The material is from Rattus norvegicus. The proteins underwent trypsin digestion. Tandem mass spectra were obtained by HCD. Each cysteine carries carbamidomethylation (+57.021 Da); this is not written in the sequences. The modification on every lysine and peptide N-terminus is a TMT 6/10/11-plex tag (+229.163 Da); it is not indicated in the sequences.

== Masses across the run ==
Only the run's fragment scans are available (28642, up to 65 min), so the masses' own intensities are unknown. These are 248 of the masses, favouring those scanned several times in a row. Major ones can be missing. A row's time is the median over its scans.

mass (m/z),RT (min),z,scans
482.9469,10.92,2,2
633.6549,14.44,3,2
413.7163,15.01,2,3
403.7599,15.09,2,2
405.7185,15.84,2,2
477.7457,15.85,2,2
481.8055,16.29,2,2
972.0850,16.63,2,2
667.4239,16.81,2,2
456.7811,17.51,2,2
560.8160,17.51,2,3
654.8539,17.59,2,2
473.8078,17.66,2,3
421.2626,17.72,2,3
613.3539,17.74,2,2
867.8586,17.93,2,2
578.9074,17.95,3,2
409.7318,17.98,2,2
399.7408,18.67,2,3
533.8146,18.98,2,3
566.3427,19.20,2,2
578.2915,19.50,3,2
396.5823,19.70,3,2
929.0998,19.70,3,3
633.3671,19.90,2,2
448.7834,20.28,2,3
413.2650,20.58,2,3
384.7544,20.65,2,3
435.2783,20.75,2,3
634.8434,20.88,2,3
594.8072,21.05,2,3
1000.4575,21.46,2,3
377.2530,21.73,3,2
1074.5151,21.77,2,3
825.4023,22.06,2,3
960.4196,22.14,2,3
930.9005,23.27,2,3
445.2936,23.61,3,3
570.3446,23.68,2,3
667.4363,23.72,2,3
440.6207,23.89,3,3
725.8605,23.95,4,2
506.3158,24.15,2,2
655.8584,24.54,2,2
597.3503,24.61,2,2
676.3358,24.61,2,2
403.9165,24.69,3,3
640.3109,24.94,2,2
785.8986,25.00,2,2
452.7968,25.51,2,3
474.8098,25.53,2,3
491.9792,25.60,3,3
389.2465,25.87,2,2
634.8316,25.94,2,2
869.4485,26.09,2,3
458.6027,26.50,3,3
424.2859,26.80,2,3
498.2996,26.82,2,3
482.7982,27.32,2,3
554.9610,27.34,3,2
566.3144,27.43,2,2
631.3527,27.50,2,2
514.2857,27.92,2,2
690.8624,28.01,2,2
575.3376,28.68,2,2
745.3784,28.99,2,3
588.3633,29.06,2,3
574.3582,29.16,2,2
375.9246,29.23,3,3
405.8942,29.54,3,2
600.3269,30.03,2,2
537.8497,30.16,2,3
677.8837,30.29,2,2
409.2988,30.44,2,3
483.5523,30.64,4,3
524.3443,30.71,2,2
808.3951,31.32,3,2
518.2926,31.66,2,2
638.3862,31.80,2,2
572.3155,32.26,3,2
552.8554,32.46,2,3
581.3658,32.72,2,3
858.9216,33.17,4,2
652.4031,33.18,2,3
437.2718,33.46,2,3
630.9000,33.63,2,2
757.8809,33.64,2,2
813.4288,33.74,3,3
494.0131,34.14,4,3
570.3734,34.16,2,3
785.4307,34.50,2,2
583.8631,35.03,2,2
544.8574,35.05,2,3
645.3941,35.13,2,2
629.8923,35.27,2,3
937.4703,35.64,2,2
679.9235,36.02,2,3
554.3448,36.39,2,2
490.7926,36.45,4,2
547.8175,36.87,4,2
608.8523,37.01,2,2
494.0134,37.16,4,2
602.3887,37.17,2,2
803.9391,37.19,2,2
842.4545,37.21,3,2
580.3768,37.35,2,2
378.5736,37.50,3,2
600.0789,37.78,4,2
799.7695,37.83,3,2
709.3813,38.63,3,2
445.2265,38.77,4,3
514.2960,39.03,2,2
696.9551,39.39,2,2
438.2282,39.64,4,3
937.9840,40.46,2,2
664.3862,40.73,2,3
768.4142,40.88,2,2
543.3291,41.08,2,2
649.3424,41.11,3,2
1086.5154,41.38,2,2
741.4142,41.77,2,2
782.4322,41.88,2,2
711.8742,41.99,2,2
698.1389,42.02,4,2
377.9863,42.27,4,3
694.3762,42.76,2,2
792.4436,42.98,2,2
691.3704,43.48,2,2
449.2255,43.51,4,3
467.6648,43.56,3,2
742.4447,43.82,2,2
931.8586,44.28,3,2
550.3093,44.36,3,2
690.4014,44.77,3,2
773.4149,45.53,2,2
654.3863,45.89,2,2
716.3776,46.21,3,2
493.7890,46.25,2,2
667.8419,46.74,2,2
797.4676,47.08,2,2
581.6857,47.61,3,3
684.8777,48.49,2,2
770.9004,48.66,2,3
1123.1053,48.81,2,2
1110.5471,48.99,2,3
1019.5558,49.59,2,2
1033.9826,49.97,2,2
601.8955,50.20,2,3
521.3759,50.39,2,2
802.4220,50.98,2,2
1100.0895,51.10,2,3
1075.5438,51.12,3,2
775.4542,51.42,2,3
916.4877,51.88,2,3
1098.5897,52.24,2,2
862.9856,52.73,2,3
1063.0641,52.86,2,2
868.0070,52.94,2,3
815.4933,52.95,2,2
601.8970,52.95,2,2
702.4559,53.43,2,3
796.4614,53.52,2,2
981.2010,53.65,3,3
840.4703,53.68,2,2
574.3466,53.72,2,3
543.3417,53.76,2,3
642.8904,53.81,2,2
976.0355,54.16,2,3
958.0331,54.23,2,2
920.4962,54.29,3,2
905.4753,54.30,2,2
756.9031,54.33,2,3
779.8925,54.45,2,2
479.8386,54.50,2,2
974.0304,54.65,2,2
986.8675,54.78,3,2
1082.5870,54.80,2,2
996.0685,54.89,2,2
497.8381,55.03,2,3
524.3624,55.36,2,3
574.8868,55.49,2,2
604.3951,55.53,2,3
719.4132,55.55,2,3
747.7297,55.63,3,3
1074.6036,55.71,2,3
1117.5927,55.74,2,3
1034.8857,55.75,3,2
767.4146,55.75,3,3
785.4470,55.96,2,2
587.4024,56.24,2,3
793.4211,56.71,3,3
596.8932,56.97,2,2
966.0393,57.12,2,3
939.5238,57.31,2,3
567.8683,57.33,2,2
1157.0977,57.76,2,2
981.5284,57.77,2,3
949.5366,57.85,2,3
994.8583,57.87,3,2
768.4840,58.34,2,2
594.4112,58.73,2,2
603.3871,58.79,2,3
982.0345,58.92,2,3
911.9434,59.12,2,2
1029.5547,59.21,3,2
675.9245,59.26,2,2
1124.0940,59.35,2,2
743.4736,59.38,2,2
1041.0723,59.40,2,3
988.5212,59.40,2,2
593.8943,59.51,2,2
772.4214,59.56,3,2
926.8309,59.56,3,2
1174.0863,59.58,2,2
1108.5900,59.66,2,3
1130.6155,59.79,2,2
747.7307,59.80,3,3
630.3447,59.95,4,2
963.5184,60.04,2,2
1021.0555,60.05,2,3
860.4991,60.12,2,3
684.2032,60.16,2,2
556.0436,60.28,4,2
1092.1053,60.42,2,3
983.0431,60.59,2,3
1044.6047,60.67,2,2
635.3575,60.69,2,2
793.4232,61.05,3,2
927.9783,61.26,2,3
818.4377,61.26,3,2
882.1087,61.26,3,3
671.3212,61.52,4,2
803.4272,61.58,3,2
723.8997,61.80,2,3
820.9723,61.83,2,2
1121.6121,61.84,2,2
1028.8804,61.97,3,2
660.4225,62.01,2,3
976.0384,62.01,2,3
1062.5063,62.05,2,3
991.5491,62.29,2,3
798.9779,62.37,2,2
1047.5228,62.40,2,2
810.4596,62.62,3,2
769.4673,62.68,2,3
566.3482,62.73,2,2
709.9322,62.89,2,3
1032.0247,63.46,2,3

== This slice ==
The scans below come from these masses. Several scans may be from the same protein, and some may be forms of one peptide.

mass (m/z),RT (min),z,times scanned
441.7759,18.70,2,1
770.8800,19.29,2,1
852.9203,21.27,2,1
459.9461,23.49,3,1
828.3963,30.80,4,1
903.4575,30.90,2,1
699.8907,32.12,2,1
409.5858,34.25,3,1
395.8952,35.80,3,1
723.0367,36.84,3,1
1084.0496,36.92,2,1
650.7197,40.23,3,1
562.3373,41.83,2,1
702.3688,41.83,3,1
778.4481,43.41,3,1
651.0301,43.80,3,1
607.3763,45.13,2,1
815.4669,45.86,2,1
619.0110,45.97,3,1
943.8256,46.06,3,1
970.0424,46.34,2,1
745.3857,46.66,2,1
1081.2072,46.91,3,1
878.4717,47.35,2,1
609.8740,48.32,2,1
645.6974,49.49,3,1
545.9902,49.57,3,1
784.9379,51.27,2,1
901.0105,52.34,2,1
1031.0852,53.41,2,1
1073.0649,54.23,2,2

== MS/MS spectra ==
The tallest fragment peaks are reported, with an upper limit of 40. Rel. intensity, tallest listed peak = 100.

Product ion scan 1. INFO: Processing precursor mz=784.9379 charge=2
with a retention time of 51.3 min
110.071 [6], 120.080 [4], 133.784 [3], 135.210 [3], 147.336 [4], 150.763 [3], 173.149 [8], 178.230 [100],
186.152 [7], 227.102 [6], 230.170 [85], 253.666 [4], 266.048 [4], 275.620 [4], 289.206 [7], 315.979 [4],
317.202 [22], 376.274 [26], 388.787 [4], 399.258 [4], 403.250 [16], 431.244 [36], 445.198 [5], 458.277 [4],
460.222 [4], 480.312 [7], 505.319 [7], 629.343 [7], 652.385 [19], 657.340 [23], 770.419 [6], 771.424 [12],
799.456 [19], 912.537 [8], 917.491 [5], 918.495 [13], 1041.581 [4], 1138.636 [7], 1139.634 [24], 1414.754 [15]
Suggested sequence: SNPELFFEK (confidence 99%)
Protein: Testicular spindle-associated protein SHCBP1L (Shcbp1l, F7EZY4)
Fragment assignments:
* 120.080 = immonium F
* 230.170 = intact tag
* 289.206 = a1
* 317.202 = b1
* 376.274 = y1
* 403.250 = a2
* 431.244 = b2
* 505.319 = y2
* 629.343 = a4
* 652.385 = y3
* 657.340 = b4
* 770.419 = b5
* 799.456 = y4
* 912.537 = y5
* 917.491 = b6
* 1041.581 = y6
* 1138.636 = y7

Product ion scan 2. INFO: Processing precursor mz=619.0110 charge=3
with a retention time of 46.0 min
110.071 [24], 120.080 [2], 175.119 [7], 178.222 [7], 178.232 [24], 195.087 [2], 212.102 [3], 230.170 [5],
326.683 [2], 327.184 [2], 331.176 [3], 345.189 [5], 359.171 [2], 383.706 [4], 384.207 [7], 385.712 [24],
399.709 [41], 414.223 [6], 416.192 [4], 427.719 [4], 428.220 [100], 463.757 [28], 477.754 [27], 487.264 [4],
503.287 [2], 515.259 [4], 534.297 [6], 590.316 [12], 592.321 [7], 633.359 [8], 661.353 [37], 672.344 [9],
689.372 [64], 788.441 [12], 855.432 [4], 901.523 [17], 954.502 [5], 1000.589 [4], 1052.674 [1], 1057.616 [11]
Suggested sequence: LCSAHGVLVPGGFGVR (confidence 99%)
Protein: CTP synthase (Ctps1, A0ABK0L143)
Fragment assignments:
* 110.071 = immonium H
* 120.080 = immonium F
* 175.119 = y1
* 195.087 = HG internal
* 212.102 = PGG internal
* 230.170 = intact tag
* 345.189 = y7^2
* 359.171 = PGGF internal
* 399.709 = b5^2
* 416.192 = PGGFG internal
* 428.220 = b6^2
* 477.754 = b7^2
* 503.287 = b2
* 515.259 = PGGFGV internal
* 534.297 = b8^2
* 590.316 = b3
* 592.321 = y6
* 633.359 = y13^2
* 661.353 = b4
* 672.344 = y7-NH3
* 689.372 = y7
* 788.441 = y8
* 855.432 = b6
* 901.523 = y9
* 954.502 = b7
* 1000.589 = y10
* 1057.616 = y11

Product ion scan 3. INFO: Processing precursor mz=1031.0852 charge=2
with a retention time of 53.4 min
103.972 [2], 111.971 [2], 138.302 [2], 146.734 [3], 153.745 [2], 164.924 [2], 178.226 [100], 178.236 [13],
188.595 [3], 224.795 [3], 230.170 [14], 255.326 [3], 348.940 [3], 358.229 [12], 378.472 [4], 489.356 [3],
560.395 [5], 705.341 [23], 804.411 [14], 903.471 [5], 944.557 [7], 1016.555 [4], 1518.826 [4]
Suggested sequence: QMTDVVLTPATDALK (confidence 99%)
Protein: Nuclear pore complex protein Nup93 (Nup93, Q66HC5)
Fragment assignments:
* 230.170 = intact tag
* 358.229 = b1
* 489.356 = y2
* 560.395 = y3
* 705.341 = b4
* 804.411 = b5
* 903.471 = b6
* 944.557 = y7
* 1016.555 = b7

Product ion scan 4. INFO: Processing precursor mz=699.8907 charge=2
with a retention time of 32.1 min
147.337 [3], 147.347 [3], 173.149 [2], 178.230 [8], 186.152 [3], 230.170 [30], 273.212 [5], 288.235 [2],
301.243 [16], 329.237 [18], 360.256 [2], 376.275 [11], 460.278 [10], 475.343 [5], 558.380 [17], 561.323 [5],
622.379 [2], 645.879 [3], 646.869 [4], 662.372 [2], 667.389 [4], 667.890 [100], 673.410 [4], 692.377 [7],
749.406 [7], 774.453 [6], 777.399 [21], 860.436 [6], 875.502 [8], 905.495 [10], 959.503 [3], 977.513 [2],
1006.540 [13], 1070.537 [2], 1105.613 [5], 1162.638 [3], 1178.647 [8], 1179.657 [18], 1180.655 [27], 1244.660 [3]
Suggested sequence: VMTTDM[Oxidation]VK (confidence 99%)
Protein: Testicular spindle-associated protein SHCBP1L (Shcbp1l, F7EZY4)
Fragment assignments:
* 230.170 = intact tag
* 301.243 = a1
* 329.237 = b1
* 376.275 = y1
* 460.278 = b2
* 475.343 = y2
* 558.380 = y3-CH4SO
* 561.323 = b3
* 622.379 = y3
* 662.372 = b4
* 667.890 = prec-CH4SO^2
* 673.410 = y4-CH4SO
* 749.406 = a5
* 774.453 = y5-CH4SO
* 777.399 = b5
* 860.436 = b6-CH4SO
* 875.502 = y6-CH4SO
* 959.503 = b7-CH4SO
* 1006.540 = y7-CH4SO
* 1070.537 = y7

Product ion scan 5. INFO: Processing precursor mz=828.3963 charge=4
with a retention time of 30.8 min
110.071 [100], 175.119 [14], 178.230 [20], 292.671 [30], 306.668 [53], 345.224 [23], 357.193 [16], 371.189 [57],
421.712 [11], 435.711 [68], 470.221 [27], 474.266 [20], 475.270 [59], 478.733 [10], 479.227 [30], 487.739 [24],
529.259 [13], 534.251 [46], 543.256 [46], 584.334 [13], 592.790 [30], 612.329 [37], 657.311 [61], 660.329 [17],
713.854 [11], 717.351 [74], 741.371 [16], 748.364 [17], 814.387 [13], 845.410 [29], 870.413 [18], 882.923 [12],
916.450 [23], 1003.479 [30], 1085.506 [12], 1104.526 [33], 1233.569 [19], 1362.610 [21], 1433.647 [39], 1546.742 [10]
Suggested sequence: STGHEESQVELSNHLAEETSAQGGEELGR (confidence 99%)
Protein: Chloride intracellular channel protein 6 (Clic6, Q811Q2)
Fragment assignments:
* 110.071 = immonium H
* 175.119 = y1
* 306.668 = b4^2
* 345.224 = y3
* 371.189 = b5^2
* 435.711 = b6^2
* 470.221 = b7-H2O^2
* 474.266 = y4
* 475.270 = b3
* 479.227 = b7^2
* 534.251 = b8-H2O^2
* 543.256 = b8^2
* 584.334 = a4
* 592.790 = b9^2
* 612.329 = b4
* 657.311 = b10^2
* 660.329 = y6
* 713.854 = b11^2
* 717.351 = y7
* 741.371 = b5
* 748.364 = b12-H2O^2
* 814.387 = b13^2
* 845.410 = y8
* 870.413 = b6
* 882.923 = b14^2
* 916.450 = y9
* 1003.479 = y10
* 1085.506 = b8
* 1104.526 = y11
* 1233.569 = y12
* 1362.610 = y13
* 1433.647 = y14
* 1546.742 = y15

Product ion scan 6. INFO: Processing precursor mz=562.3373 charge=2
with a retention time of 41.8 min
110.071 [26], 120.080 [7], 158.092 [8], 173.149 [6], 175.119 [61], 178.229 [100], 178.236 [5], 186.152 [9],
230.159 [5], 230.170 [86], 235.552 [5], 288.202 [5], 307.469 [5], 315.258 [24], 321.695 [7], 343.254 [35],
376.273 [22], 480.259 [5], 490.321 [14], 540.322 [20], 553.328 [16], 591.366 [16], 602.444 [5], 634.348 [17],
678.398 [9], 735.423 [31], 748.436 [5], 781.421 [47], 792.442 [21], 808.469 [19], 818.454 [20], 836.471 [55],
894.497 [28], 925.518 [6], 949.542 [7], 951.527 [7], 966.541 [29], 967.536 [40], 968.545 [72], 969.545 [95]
Suggested sequence: LFTSGTIR (confidence 99%)
Protein: 1-acyl-sn-glycerol-3-phosphate acyltransferase (Agpat2, A6JTG5)
Fragment assignments:
* 120.080 = immonium F
* 158.092 = y1-NH3
* 175.119 = y1
* 230.170 = intact tag
* 288.202 = y2
* 315.258 = a1
* 343.254 = b1
* 490.321 = b2
* 553.328 = prec-H2O^2
* 591.366 = b3
* 634.348 = y6
* 678.398 = b4
* 735.423 = b5
* 781.421 = y7
* 808.469 = a6
* 818.454 = b6-H2O
* 836.471 = b6
* 949.542 = b7

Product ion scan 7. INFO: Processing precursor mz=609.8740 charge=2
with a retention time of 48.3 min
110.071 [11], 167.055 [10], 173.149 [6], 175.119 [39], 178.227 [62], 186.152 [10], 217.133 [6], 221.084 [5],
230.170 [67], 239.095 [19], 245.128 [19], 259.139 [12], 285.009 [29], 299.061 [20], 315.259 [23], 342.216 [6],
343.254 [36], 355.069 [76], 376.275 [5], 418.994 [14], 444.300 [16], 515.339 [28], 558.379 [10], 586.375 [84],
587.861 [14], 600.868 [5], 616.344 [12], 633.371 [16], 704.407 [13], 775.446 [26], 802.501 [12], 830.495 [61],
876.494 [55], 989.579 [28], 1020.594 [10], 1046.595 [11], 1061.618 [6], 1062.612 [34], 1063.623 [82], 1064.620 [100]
Suggested sequence: LTAAPFITR (confidence 99%)
Protein: Prostacyclin synthase (Ptgis, Q62969)
Fragment assignments:
* 175.119 = y1
* 230.170 = intact tag
* 259.139 = y2-NH3
* 315.259 = a1
* 343.254 = b1
* 444.300 = b2
* 515.339 = b3
* 558.379 = a4
* 586.375 = b4
* 600.868 = prec-H2O^2
* 616.344 = y5-NH3
* 633.371 = y5
* 704.407 = y6
* 775.446 = y7
* 802.501 = a6
* 830.495 = b6
* 876.494 = y8

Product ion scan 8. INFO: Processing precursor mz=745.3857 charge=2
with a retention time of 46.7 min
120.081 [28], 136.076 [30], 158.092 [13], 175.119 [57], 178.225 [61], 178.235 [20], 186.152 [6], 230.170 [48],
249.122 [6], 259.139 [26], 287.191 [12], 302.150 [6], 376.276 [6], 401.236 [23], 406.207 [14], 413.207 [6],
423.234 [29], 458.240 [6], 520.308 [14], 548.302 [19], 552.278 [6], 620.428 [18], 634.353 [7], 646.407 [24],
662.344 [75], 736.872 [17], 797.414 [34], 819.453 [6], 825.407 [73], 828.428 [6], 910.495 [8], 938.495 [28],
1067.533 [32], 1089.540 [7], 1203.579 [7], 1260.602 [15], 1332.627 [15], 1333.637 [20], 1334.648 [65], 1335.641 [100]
Suggested sequence: GNFNYIEFTR (confidence 99%)
Protein: Myosin regulatory light chain RLC-A (Rlc-a, P13832) (or a close relative)
Fragment assignments:
* 120.081 = immonium F
* 136.076 = immonium Y
* 158.092 = y1-NH3
* 175.119 = y1
* 230.170 = intact tag
* 249.122 = FT internal
* 259.139 = y2-NH3
* 287.191 = b1
* 401.236 = b2
* 406.207 = y3-NH3
* 423.234 = y3
* 520.308 = a3
* 548.302 = b3
* 552.278 = y4
* 634.353 = a4
* 662.344 = b4
* 736.872 = prec-NH3^2
* 797.414 = a5
* 825.407 = b5
* 828.428 = y6
* 910.495 = a6
* 938.495 = b6
* 1067.533 = b7
* 1089.540 = y8
* 1203.579 = y9

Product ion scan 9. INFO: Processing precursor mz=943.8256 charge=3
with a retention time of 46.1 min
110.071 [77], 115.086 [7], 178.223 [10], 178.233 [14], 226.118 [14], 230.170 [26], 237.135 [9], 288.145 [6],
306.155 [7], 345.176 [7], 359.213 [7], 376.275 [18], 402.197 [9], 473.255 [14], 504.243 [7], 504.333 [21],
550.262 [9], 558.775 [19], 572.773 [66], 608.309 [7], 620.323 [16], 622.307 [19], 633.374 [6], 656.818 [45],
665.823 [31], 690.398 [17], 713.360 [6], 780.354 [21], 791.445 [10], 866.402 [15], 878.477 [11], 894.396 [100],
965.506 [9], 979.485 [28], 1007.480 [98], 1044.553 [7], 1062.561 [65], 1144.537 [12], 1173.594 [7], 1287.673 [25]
Suggested sequence: ENFCNIHVSLVPQPSSTGEQK (confidence 99%)
Protein: CTP synthase (Ctps1, A0ABK0L143)
Fragment assignments:
* 110.071 = immonium H
* 226.118 = PQ internal
* 230.170 = intact tag
* 237.135 = HV internal
* 359.213 = b1
* 376.275 = y1
* 473.255 = b2
* 504.333 = y2
* 572.773 = b7^2
* 620.323 = b3
* 622.307 = b8^2
* 633.374 = y3
* 656.818 = b9-H2O^2
* 665.823 = b9^2
* 690.398 = y4
* 713.360 = b10-H2O^2
* 780.354 = b4
* 791.445 = y5
* 866.402 = a5
* 878.477 = y6
* 894.396 = b5
* 965.506 = y7
* 979.485 = a6
* 1007.480 = b6
* 1044.553 = y8-H2O
* 1062.561 = y8
* 1144.537 = b7
* 1173.594 = y9-NH3
* 1287.673 = y10

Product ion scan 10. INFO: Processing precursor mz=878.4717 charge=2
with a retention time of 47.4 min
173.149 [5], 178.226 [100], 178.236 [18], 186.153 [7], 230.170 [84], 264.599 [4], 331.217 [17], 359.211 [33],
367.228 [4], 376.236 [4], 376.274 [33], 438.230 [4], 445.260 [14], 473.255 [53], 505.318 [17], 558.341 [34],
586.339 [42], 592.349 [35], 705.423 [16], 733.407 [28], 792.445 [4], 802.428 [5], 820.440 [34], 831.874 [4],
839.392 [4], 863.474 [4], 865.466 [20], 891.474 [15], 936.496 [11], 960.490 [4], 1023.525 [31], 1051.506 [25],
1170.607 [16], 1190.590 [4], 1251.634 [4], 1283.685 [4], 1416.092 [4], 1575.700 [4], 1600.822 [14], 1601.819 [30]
Suggested sequence: ENLFSACISEK (confidence 99%)
Protein: A-kinase anchoring protein 3 (Akap3, Q66HC6)
Fragment assignments:
* 230.170 = intact tag
* 331.217 = a1
* 359.211 = b1
* 376.274 = y1
* 445.260 = a2
* 473.255 = b2
* 505.318 = y2
* 558.341 = a3
* 586.339 = b3
* 592.349 = y3
* 733.407 = b4
* 792.445 = a5
* 802.428 = b5-H2O
* 820.440 = b5
* 865.466 = y5
* 891.474 = b6
* 936.496 = y6
* 1023.525 = y7
* 1051.506 = b7
* 1170.607 = y8
* 1283.685 = y9

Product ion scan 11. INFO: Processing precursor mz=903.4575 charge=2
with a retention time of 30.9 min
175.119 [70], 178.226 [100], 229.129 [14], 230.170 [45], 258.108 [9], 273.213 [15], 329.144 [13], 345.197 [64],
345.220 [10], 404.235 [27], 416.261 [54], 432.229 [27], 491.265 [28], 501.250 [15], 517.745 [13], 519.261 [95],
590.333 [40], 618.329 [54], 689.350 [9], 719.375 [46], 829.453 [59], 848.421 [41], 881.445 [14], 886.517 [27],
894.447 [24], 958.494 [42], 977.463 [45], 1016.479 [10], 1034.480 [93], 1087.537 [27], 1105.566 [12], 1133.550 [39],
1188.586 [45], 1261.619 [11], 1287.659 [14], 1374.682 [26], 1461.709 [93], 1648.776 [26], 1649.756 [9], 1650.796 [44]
Suggested sequence: DSSVTEEGVQEAVAR (confidence 99%)
Protein: Malonyl-CoA-acyl carrier protein transacylase (Mcat, D3ZPF2)
Fragment assignments:
* 175.119 = y1
* 229.129 = y2-NH3
* 230.170 = intact tag
* 258.108 = QE internal
* 329.144 = QEA internal
* 345.197 = b1
* 404.235 = a2
* 416.261 = y4
* 432.229 = b2
* 491.265 = a3
* 501.250 = b3-H2O
* 519.261 = b3
* 590.333 = a4
* 618.329 = b4
* 719.375 = b5
* 829.453 = y8
* 848.421 = b6
* 894.447 = prec-H2O^2
* 958.494 = y9
* 977.463 = b7
* 1016.479 = b8-H2O
* 1034.480 = b8
* 1087.537 = y10
* 1133.550 = b9
* 1188.586 = y11
* 1261.619 = b10
* 1287.659 = y12
* 1374.682 = y13

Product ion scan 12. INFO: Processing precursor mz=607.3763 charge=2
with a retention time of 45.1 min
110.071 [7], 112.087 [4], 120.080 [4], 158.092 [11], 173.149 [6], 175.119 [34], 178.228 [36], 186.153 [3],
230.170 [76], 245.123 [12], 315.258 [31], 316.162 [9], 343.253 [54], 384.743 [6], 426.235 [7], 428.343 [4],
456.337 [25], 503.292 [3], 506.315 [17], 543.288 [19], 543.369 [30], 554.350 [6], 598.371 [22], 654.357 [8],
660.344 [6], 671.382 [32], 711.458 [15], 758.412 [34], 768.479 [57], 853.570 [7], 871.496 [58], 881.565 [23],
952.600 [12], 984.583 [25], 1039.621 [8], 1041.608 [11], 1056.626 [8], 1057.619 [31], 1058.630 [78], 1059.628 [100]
Suggested sequence: LLSPAGLASR (confidence 99%)
Protein: Prostacyclin synthase (Ptgis, Q62969)
Fragment assignments:
* 112.087 = immonium R-NH3
* 158.092 = y1-NH3
* 175.119 = y1
* 230.170 = intact tag
* 245.123 = y2-NH3
* 315.258 = a1
* 316.162 = y3-NH3
* 343.253 = b1
* 428.343 = a2
* 456.337 = b2
* 503.292 = y5
* 543.369 = b3
* 598.371 = prec-H2O^2
* 654.357 = y7-NH3
* 671.382 = y7
* 711.458 = b5
* 758.412 = y8
* 768.479 = b6
* 853.570 = a7
* 871.496 = y9
* 881.565 = b7
* 952.600 = b8

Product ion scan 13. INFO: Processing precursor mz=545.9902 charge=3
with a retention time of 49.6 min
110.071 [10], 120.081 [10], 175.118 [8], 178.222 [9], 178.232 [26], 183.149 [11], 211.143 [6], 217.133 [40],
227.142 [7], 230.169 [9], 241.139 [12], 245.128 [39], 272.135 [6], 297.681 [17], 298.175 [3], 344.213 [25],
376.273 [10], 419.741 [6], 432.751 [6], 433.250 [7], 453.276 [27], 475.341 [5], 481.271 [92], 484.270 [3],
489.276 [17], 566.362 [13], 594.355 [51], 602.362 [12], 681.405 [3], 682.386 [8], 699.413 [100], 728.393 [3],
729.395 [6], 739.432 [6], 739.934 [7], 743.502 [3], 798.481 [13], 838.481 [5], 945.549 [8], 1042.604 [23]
Suggested sequence: NHIPFVPLSINR (confidence 99%)
Protein: Uncharacterized protein (A0ABK0M6M5)
Fragment assignments:
* 110.071 = immonium H
* 120.081 = immonium F
* 175.118 = y1
* 183.149 = IP-CO internal
* 211.143 = IP internal
* 217.133 = PF-CO internal
* 230.169 = intact tag
* 241.139 = b2^2
* 245.128 = PF internal
* 272.135 = y2-NH3
* 297.681 = b3^2
* 298.175 = PLS internal
* 344.213 = b1
* 419.741 = b5^2
* 453.276 = a2
* 481.271 = b2
* 489.276 = y4
* 566.362 = a3
* 594.355 = b3
* 602.362 = y5
* 681.405 = y6-H2O
* 682.386 = y6-NH3
* 699.413 = y6
* 798.481 = y7
* 838.481 = b5
* 945.549 = y8
* 1042.604 = y9

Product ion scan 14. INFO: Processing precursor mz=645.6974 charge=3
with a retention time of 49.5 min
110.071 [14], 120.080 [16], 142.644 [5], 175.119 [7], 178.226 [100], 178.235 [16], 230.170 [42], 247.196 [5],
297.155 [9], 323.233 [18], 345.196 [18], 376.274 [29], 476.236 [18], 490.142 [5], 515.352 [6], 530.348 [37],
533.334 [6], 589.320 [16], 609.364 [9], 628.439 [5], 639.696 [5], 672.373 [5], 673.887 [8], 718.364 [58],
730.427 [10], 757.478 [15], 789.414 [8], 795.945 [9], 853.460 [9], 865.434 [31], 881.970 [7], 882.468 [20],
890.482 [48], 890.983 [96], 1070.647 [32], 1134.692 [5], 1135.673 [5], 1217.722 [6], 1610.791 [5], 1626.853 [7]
Suggested sequence: DMLEFPAQELRK (confidence 99%)
Protein: Transcription elongation factor SPT5 (Supt5h, A0A8I5ZR84)
Fragment assignments:
* 120.080 = immonium F
* 230.170 = intact tag
* 297.155 = PAQ internal
* 323.233 = y3^2
* 345.196 = b1
* 376.274 = y1
* 476.236 = b2
* 515.352 = y2-NH3
* 589.320 = b3
* 609.364 = y8^2
* 628.439 = y3-NH3
* 639.696 = prec-H2O^3
* 673.887 = y9^2
* 718.364 = b4
* 730.427 = y10^2
* 757.478 = y4-NH3
* 795.945 = y11^2
* 865.434 = b5
* 1070.647 = y7
* 1217.722 = y8

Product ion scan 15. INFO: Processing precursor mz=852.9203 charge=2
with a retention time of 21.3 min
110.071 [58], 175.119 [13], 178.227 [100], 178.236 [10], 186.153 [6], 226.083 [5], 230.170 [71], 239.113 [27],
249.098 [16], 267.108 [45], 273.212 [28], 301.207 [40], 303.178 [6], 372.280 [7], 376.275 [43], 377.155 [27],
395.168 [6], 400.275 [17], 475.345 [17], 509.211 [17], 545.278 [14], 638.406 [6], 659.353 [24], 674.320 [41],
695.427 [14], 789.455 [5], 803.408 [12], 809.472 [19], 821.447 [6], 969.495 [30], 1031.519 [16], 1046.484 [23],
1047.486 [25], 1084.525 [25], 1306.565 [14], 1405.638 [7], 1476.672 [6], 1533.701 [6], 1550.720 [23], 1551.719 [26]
Suggested sequence: AVGSDSGLDEQNQR (confidence 99%)
Protein: TIMP metallopeptidase inhibitor 2 (Cep295nl, A0A8I6A1H9)
Fragment assignments:
* 175.119 = y1
* 230.170 = intact tag
* 273.212 = a1
* 301.207 = b1
* 303.178 = y2
* 372.280 = a2
* 400.275 = b2
* 545.278 = y4
* 659.353 = b5
* 674.320 = y5
* 803.408 = b7
* 1031.519 = b9
* 1046.484 = y9
* 1047.486 = y9 iso1

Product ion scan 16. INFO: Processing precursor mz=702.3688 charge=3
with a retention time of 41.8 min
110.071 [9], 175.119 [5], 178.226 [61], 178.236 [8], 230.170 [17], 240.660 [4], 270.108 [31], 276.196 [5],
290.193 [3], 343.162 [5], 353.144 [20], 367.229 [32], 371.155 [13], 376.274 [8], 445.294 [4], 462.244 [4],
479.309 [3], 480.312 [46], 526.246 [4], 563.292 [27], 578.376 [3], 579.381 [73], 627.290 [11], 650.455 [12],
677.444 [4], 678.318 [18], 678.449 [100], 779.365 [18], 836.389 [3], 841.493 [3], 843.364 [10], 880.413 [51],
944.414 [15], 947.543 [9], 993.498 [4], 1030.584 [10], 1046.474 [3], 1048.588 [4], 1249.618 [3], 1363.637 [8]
Suggested sequence: HLVVPGDTITTDTGFM[Oxidation]R (confidence 99%)
Protein: Exosome complex component RRP4 (Exosc2, A6JU28)
Fragment assignments:
* 110.071 = immonium H
* 175.119 = y1
* 230.170 = intact tag
* 240.660 = b2^2
* 270.108 = PGD internal
* 290.193 = b3^2
* 367.229 = b1
* 371.155 = PGDT internal
* 462.244 = y4-CH4SO
* 480.312 = b2
* 526.246 = y4
* 563.292 = y5-CH4SO
* 579.381 = b3
* 627.290 = y5
* 650.455 = a4
* 678.318 = y6-CH4SO
* 678.449 = b4
* 779.365 = y7-CH4SO
* 843.364 = y7
* 880.413 = y8-CH4SO
* 944.414 = y8
* 947.543 = b7
* 993.498 = y9-CH4SO
* 1030.584 = b8-H2O
* 1048.588 = b8
* 1363.637 = y13-CH4SO

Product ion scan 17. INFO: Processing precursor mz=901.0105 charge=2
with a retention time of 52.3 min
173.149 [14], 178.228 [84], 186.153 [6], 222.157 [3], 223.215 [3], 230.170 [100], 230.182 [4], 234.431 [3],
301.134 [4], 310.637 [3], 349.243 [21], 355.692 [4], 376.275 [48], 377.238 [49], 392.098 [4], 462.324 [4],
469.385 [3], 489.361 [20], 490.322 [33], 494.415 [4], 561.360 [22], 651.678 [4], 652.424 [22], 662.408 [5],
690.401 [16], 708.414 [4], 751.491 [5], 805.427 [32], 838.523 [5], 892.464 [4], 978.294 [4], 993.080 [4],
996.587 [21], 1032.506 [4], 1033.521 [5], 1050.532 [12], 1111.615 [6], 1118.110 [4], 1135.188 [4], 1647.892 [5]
Suggested sequence: FLAEN[Deamidated]SASVYIK (confidence 99%)
Protein: Cullin-3 (Cul3, B5DF89)
Fragment assignments:
* 230.170 = intact tag
* 349.243 = a1
* 376.275 = y1
* 377.238 = b1
* 462.324 = a2
* 489.361 = y2
* 490.322 = b2
* 561.360 = b3
* 652.424 = y3
* 662.408 = a4
* 690.401 = b4
* 751.491 = y4
* 805.427 = b5
* 838.523 = y5
* 892.464 = b6
* 996.587 = y7
* 1050.532 = b8
* 1111.615 = y8

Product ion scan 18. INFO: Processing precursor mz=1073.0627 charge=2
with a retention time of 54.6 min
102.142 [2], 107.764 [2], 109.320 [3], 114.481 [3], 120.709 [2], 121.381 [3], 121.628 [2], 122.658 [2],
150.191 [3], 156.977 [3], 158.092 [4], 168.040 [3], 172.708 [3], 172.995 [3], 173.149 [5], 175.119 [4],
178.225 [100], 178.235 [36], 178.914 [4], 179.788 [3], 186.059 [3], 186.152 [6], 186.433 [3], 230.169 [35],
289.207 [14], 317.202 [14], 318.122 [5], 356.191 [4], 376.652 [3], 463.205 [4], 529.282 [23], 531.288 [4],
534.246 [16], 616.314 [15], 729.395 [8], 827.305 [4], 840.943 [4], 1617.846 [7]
Suggested sequence: SPDSITNQIALLEAQCR (confidence 90%)
Protein: Structural maintenance of chromosomes protein (Smc4, A0A8I5ZMN6)
Fragment assignments:
* 158.092 = y1-NH3
* 175.119 = y1
* 230.169 = intact tag
* 289.207 = a1
* 317.202 = b1
* 318.122 = y2-NH3
* 356.191 = NQI internal
* 463.205 = y3
* 529.282 = b3
* 534.246 = y4
* 616.314 = b4
* 729.395 = b5

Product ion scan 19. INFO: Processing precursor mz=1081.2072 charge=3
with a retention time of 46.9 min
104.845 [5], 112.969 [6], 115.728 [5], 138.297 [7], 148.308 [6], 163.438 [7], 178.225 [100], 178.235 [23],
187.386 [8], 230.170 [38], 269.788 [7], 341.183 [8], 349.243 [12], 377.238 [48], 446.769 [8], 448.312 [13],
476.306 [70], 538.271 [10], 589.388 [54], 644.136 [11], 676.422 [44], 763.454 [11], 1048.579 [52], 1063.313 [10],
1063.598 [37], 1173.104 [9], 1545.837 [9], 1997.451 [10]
Suggested sequence: unknown

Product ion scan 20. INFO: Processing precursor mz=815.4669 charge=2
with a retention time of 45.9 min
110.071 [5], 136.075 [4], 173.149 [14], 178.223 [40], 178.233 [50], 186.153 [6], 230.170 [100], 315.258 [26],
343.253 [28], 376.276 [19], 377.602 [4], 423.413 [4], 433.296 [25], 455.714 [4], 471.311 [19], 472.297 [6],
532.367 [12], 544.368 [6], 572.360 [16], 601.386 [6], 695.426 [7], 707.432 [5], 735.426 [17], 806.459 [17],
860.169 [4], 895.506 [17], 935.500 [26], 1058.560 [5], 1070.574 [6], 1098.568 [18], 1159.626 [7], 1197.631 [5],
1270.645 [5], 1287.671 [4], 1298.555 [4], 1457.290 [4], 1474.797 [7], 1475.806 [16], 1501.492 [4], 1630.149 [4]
Suggested sequence: IQTYAEYVGK (confidence 99%)
Protein: Poly(A)-specific ribonuclease PARN (Parn, A0A8J8Y7Y5)
Fragment assignments:
* 136.075 = immonium Y
* 230.170 = intact tag
* 315.258 = a1
* 343.253 = b1
* 376.276 = y1
* 433.296 = y2
* 471.311 = b2
* 532.367 = y3
* 544.368 = a3
* 572.360 = b3
* 695.426 = y4
* 735.426 = b4
* 806.459 = b5
* 895.506 = y6
* 935.500 = b6
* 1058.560 = y7
* 1070.574 = a7
* 1098.568 = b7
* 1159.626 = y8
* 1197.631 = b8
* 1270.645 = y9-NH3
* 1287.671 = y9

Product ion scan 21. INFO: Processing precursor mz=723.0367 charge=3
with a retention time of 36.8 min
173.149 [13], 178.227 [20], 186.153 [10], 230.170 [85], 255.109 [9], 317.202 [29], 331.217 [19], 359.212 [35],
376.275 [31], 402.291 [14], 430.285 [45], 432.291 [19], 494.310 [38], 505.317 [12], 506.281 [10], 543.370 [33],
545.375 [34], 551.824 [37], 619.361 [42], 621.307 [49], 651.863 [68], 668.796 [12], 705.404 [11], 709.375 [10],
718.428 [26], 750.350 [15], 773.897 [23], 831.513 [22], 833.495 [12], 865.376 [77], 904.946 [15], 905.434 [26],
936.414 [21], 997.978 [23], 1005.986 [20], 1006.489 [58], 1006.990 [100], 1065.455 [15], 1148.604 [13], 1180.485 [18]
Suggested sequence: EFDEDAEDRLVNEK (confidence 99%)
Protein: a variant or close relative of Septin-9 (Septin9, Q9QZR6)
Fragment assignments:
* 230.170 = intact tag
* 331.217 = a1
* 359.212 = b1
* 376.275 = y1
* 494.310 = y6^2
* 505.317 = y2
* 506.281 = b2
* 551.824 = y7^2
* 619.361 = y3
* 621.307 = b3
* 651.863 = y9^2
* 668.796 = b9^2
* 709.375 = y10^2
* 718.428 = y4
* 750.350 = b4
* 773.897 = y11^2
* 831.513 = y5
* 865.376 = b5
* 904.946 = y13^2
* 936.414 = b6
* 1065.455 = b7
* 1180.485 = b8

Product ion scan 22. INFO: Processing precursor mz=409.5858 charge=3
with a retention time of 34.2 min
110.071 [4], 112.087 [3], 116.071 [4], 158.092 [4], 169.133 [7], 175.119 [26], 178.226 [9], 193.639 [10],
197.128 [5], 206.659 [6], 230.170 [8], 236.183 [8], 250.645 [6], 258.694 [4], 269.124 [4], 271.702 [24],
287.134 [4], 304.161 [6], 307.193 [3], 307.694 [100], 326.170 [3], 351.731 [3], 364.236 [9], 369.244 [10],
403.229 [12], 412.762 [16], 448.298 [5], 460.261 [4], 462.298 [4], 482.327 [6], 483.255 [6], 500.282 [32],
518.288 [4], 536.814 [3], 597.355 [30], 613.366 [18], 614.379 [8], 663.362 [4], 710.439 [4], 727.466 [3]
Suggested sequence: RLDLPVER (confidence 99%)
Protein: CTP synthase (Ctps1, A0ABK0L143)
Fragment assignments:
* 112.087 = immonium R-NH3
* 158.092 = y1-NH3
* 169.133 = PV-CO internal
* 175.119 = y1
* 193.639 = b1^2
* 197.128 = PV internal
* 230.170 = intact tag
* 250.645 = y4^2
* 287.134 = y2-NH3
* 304.161 = y2
* 307.694 = b3^2
* 326.170 = DLP internal
* 364.236 = b4^2
* 403.229 = y3
* 412.762 = b5^2
* 462.298 = b6^2
* 482.327 = b2-NH3
* 483.255 = y4-NH3
* 500.282 = y4
* 597.355 = b3-NH3
* 613.366 = y5
* 614.379 = b3
* 710.439 = b4-NH3
* 727.466 = b4

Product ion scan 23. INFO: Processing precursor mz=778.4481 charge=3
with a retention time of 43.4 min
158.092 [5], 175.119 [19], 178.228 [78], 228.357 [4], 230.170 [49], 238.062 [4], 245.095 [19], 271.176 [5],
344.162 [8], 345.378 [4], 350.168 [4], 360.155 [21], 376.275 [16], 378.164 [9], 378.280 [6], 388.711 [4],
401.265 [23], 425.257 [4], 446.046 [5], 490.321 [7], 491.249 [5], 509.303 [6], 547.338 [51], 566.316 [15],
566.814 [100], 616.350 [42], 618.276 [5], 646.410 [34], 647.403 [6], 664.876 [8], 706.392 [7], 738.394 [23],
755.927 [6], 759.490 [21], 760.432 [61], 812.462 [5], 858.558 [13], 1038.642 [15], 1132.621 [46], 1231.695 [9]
Suggested sequence: VKDSEDVPM[Oxidation]VLVGNK (confidence 99%)
Protein: GTPase KRas (Kras, P08644)
Fragment assignments:
* 230.170 = intact tag
* 245.095 = PM[Oxidation] internal
* 344.162 = VPM[Oxidation] internal
* 376.275 = y1
* 401.265 = b3^2
* 490.321 = y2
* 509.303 = b5^2
* 547.338 = y3
* 566.814 = b6^2
* 616.350 = b7^2
* 646.410 = y4
* 664.876 = b8^2
* 738.394 = b9^2
* 759.490 = y5
* 858.558 = y6
* 1132.621 = b6
* 1231.695 = b7

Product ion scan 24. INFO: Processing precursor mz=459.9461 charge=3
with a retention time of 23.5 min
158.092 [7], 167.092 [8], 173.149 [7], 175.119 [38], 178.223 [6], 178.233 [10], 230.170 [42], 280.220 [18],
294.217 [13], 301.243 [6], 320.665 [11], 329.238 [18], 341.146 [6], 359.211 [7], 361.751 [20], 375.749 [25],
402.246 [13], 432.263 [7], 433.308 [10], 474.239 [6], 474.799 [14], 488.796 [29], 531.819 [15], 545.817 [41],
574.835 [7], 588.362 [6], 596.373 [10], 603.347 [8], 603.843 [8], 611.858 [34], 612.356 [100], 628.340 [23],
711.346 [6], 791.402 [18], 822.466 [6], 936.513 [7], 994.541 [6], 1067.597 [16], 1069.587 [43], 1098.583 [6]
Suggested sequence: KYPENIR (confidence 99%)
Protein: A-kinase anchoring protein 3 (Akap3, Q66HC6)
Fragment assignments:
* 158.092 = y1-NH3
* 175.119 = y1
* 230.170 = intact tag
* 294.217 = b1^2
* 341.146 = PEN internal
* 375.749 = b2^2
* 402.246 = y3
* 488.796 = b4^2
* 545.817 = b5^2
* 628.340 = y5
* 791.402 = y6

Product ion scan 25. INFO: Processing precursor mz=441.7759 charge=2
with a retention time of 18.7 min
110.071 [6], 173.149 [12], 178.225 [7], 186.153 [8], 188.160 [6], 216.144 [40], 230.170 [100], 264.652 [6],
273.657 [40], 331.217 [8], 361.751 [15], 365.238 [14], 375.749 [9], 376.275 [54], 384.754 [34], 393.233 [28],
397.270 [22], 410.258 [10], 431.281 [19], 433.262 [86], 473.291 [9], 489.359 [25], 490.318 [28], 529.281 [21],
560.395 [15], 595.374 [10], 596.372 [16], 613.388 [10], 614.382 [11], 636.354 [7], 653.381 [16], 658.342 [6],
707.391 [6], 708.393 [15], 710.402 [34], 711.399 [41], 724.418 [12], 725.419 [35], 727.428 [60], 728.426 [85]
Suggested sequence: no confident match

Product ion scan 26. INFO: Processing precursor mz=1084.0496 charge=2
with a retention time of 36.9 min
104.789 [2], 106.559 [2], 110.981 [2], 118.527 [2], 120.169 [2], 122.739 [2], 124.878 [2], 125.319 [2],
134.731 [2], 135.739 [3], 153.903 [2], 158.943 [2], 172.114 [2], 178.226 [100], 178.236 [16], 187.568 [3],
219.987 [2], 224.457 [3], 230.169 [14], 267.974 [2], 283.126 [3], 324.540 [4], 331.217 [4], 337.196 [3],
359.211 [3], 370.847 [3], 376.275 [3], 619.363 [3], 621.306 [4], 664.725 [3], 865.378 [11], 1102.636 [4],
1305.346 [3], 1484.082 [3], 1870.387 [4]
Same neutral mass as scan 21, in a different charge state and at about the same time. Recurring here: that scan's b1, b3, b5, y1 and y3.
Suggested sequence: EFDEDAEDRLVNEK (confidence 90%)
Protein: a variant or close relative of Septin-9 (Septin9, Q9QZR6)
Fragment assignments:
* 230.169 = intact tag
* 331.217 = a1
* 359.211 = b1
* 376.275 = y1
* 619.363 = y3
* 621.306 = b3
* 865.378 = b5
* 1102.636 = y7

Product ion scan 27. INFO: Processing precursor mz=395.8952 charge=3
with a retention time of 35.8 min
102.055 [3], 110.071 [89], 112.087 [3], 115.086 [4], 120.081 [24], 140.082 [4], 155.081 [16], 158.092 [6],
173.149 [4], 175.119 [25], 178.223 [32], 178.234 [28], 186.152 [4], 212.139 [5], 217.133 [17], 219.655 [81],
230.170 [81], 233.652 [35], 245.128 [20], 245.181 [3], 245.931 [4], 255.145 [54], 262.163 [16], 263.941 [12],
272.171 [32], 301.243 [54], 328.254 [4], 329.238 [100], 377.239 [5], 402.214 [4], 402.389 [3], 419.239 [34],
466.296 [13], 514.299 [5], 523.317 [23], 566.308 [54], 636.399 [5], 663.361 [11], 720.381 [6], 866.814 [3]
Suggested sequence: VHGPFFPR (confidence 99%)
Protein: Testicular spindle-associated protein SHCBP1L (Shcbp1l, F7EZY4)
Fragment assignments:
* 110.071 = immonium H
* 112.087 = immonium R-NH3
* 120.081 = immonium F
* 155.081 = GP internal
* 158.092 = y1-NH3
* 175.119 = y1
* 217.133 = PF-CO internal
* 230.170 = intact tag
* 233.652 = b2^2
* 245.128 = PF internal
* 255.145 = y2-NH3
* 262.163 = b3^2
* 272.171 = y2
* 301.243 = a1
* 329.238 = b1
* 402.214 = y3-NH3
* 419.239 = y3
* 466.296 = b2
* 523.317 = b3
* 566.308 = y4
* 663.361 = y5
* 720.381 = y6

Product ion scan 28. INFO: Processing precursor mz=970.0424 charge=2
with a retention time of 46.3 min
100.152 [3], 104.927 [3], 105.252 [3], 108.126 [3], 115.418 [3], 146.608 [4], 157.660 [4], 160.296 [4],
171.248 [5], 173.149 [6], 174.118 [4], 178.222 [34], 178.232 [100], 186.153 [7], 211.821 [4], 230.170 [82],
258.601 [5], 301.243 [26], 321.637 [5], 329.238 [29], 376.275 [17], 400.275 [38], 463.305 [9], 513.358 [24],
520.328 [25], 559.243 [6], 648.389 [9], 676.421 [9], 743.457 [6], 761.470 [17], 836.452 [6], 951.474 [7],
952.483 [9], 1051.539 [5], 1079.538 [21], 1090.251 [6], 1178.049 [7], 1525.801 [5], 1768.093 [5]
Suggested sequence: VALYCDQVLQGSK (confidence 99%)
Protein: Testicular spindle-associated protein SHCBP1L (Shcbp1l, F7EZY4)
Fragment assignments:
* 230.170 = intact tag
* 301.243 = a1
* 329.238 = b1
* 376.275 = y1
* 400.275 = b2
* 463.305 = y2
* 513.358 = b3
* 520.328 = y3
* 648.389 = y4
* 676.421 = b4
* 743.457 = y5-H2O
* 761.470 = y5
* 836.452 = b5
* 951.474 = b6
* 1051.539 = a7
* 1079.538 = b7

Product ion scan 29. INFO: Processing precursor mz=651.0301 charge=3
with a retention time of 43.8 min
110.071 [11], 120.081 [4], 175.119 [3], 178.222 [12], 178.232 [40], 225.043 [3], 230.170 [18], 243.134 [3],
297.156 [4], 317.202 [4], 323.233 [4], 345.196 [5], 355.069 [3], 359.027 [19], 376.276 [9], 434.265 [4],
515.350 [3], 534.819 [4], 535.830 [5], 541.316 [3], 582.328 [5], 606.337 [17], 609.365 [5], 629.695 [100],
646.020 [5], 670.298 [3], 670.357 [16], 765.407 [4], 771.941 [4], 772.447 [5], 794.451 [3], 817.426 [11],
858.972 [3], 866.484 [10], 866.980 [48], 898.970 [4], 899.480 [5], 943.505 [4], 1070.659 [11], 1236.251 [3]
Against scan 14, this peptide measures about 16.00 Da heavier. The peaks in common include that scan's b1, y1, y3^2, y7 and y8^2.
Suggested sequence: DM[Oxidation]LEFPAQELRK (confidence 90%)
Protein: Transcription elongation factor SPT5 (Supt5h, A0A8I5ZR84)
Fragment assignments:
* 120.081 = immonium F
* 230.170 = intact tag
* 317.202 = a1
* 323.233 = y3^2
* 345.196 = b1
* 376.276 = y1
* 515.350 = y2-NH3
* 535.830 = y7^2
* 541.316 = b3-CH4SO
* 609.365 = y8^2
* 629.695 = prec-CH4SO^3
* 670.357 = b4-CH4SO
* 817.426 = b5-CH4SO
* 1070.659 = y7

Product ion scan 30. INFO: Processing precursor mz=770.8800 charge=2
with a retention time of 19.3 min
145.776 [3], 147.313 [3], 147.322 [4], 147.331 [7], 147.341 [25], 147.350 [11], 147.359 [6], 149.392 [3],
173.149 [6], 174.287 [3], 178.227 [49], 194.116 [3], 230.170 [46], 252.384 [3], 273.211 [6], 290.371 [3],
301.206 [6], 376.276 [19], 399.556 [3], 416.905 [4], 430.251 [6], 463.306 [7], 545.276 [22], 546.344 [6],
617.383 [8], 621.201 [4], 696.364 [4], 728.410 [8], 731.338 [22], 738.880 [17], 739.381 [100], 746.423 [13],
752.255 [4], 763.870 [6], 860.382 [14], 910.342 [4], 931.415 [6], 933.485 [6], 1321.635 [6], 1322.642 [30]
Suggested sequence: AEDADEAM[Oxidation]SK (confidence 99%)
Protein: Testicular spindle-associated protein SHCBP1L (Shcbp1l, F7EZY4)
Fragment assignments:
* 230.170 = intact tag
* 273.211 = a1
* 301.206 = b1
* 376.276 = y1
* 430.251 = b2
* 463.306 = y2
* 545.276 = b3
* 546.344 = y3-CH4SO
* 617.383 = y4-CH4SO
* 731.338 = b5
* 738.880 = prec-CH4SO^2
* 746.423 = y5-CH4SO
* 860.382 = b6
* 931.415 = b7

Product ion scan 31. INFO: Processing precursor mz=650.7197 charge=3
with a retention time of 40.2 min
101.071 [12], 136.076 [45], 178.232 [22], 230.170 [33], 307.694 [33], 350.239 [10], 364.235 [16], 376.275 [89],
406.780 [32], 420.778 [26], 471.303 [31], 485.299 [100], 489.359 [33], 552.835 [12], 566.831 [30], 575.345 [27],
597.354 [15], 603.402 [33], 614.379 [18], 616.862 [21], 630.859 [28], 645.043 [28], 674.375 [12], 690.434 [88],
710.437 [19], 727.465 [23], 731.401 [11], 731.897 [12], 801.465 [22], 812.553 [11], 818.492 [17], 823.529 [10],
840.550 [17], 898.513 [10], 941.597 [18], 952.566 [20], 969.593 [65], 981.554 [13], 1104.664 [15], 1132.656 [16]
Suggested sequence: RVELIEYQSNIK (confidence 99%)
Protein: Testicular spindle-associated protein SHCBP1L (Shcbp1l, F7EZY4)
Fragment assignments:
* 101.071 = immonium Q
* 136.076 = immonium Y
* 230.170 = intact tag
* 307.694 = b3^2
* 364.235 = b4^2
* 376.275 = y1
* 420.778 = b5^2
* 485.299 = b6^2
* 489.359 = y2
* 566.831 = b7^2
* 597.354 = b3-NH3
* 603.402 = y3
* 614.379 = b3
* 630.859 = b8^2
* 645.043 = prec-NH3^3
* 674.375 = b9^2
* 690.434 = y4
* 710.437 = b4-NH3
* 727.465 = b4
* 731.401 = b10^2
* 731.897 = b10^2 iso1
* 801.465 = y5-NH3
* 812.553 = a5
* 818.492 = y5
* 823.529 = b5-NH3
* 840.550 = b5
* 941.597 = a6
* 952.566 = b6-NH3
* 969.593 = b6
* 981.554 = y6
* 1104.664 = a7
* 1132.656 = b7

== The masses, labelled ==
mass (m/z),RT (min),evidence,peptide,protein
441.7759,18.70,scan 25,not assigned,-
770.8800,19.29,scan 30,AEDADEAM[Oxidation]SK,Shcbp1l
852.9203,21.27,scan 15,AVGSDSGLDEQNQR,Cep295nl
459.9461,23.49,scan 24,KYPENIR,Akap3
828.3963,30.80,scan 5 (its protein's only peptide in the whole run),STGHEESQVELSNHLAEETSAQGGEELGR,Clic6 (rests on one peptide)
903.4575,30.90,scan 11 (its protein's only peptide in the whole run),DSSVTEEGVQEAVAR,Mcat (rests on one peptide)
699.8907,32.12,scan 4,VMTTDM[Oxidation]VK,Shcbp1l
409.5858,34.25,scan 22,RLDLPVER,Ctps1
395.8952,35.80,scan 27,VHGPFFPR,Shcbp1l
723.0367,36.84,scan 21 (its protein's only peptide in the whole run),EFDEDAEDRLVNEK,a variant or close relative of Septin9 (rests on one peptide)
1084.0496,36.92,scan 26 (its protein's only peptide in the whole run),EFDEDAEDRLVNEK,a variant or close relative of Septin9 (rests on one peptide)
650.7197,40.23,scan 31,RVELIEYQSNIK,Shcbp1l
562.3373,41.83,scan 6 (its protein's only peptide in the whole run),LFTSGTIR,Agpat2 (rests on one peptide)
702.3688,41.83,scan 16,HLVVPGDTITTDTGFM[Oxidation]R,Exosc2
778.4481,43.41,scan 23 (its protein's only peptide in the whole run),VKDSEDVPM[Oxidation]VLVGNK,Kras (rests on one peptide)
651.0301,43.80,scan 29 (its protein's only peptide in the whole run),DM[Oxidation]LEFPAQELRK,Supt5h (rests on one peptide)
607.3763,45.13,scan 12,LLSPAGLASR,Ptgis
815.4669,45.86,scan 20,IQTYAEYVGK,Parn
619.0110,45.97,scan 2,LCSAHGVLVPGGFGVR,Ctps1
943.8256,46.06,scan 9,ENFCNIHVSLVPQPSSTGEQK,Ctps1
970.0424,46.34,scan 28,VALYCDQVLQGSK,Shcbp1l
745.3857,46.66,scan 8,GNFNYIEFTR,Rlc-a (or a close relative)
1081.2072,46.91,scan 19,not assigned,-
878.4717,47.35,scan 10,ENLFSACISEK,Akap3
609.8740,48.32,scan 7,LTAAPFITR,Ptgis
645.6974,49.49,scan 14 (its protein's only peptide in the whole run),DMLEFPAQELRK,Supt5h (rests on one peptide)
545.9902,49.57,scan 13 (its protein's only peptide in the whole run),NHIPFVPLSINR,Uncharacterized protein (A0ABK0M6M5) (rests on one peptide)
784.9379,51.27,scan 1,SNPELFFEK,Shcbp1l
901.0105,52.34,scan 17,FLAEN[Deamidated]SASVYIK,Cul3
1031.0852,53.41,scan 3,QMTDVVLTPATDALK,Nup93
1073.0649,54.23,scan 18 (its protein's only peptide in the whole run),SPDSITNQIALLEAQCR,Smc4 (rests on one peptide)

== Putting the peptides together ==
- Scans 1, 4, 27, 28, 30 and 31: 6 peptides of Testicular spindle-associated protein SHCBP1L (Shcbp1l, F7EZY4). These scans cover residues 107-129, 147-155, 298-309, 344-351 and 373-380 of its 637 residues.
- Scans 2, 9 and 22: 3 peptides of CTP synthase (Ctps1, A0ABK0L143). These scans cover residues 185-205, 281-288 and 373-388 of its 603 residues.
- Scans 7 and 12: 2 peptides of Prostacyclin synthase (Ptgis, Q62969). These scans cover residues 241-250 and 352-360 of its 501 residues.
- Scans 10 and 24: 2 peptides of A-kinase anchoring protein 3 (Akap3, Q66HC6). These scans cover residues 402-408 and 446-456 of its 871 residues.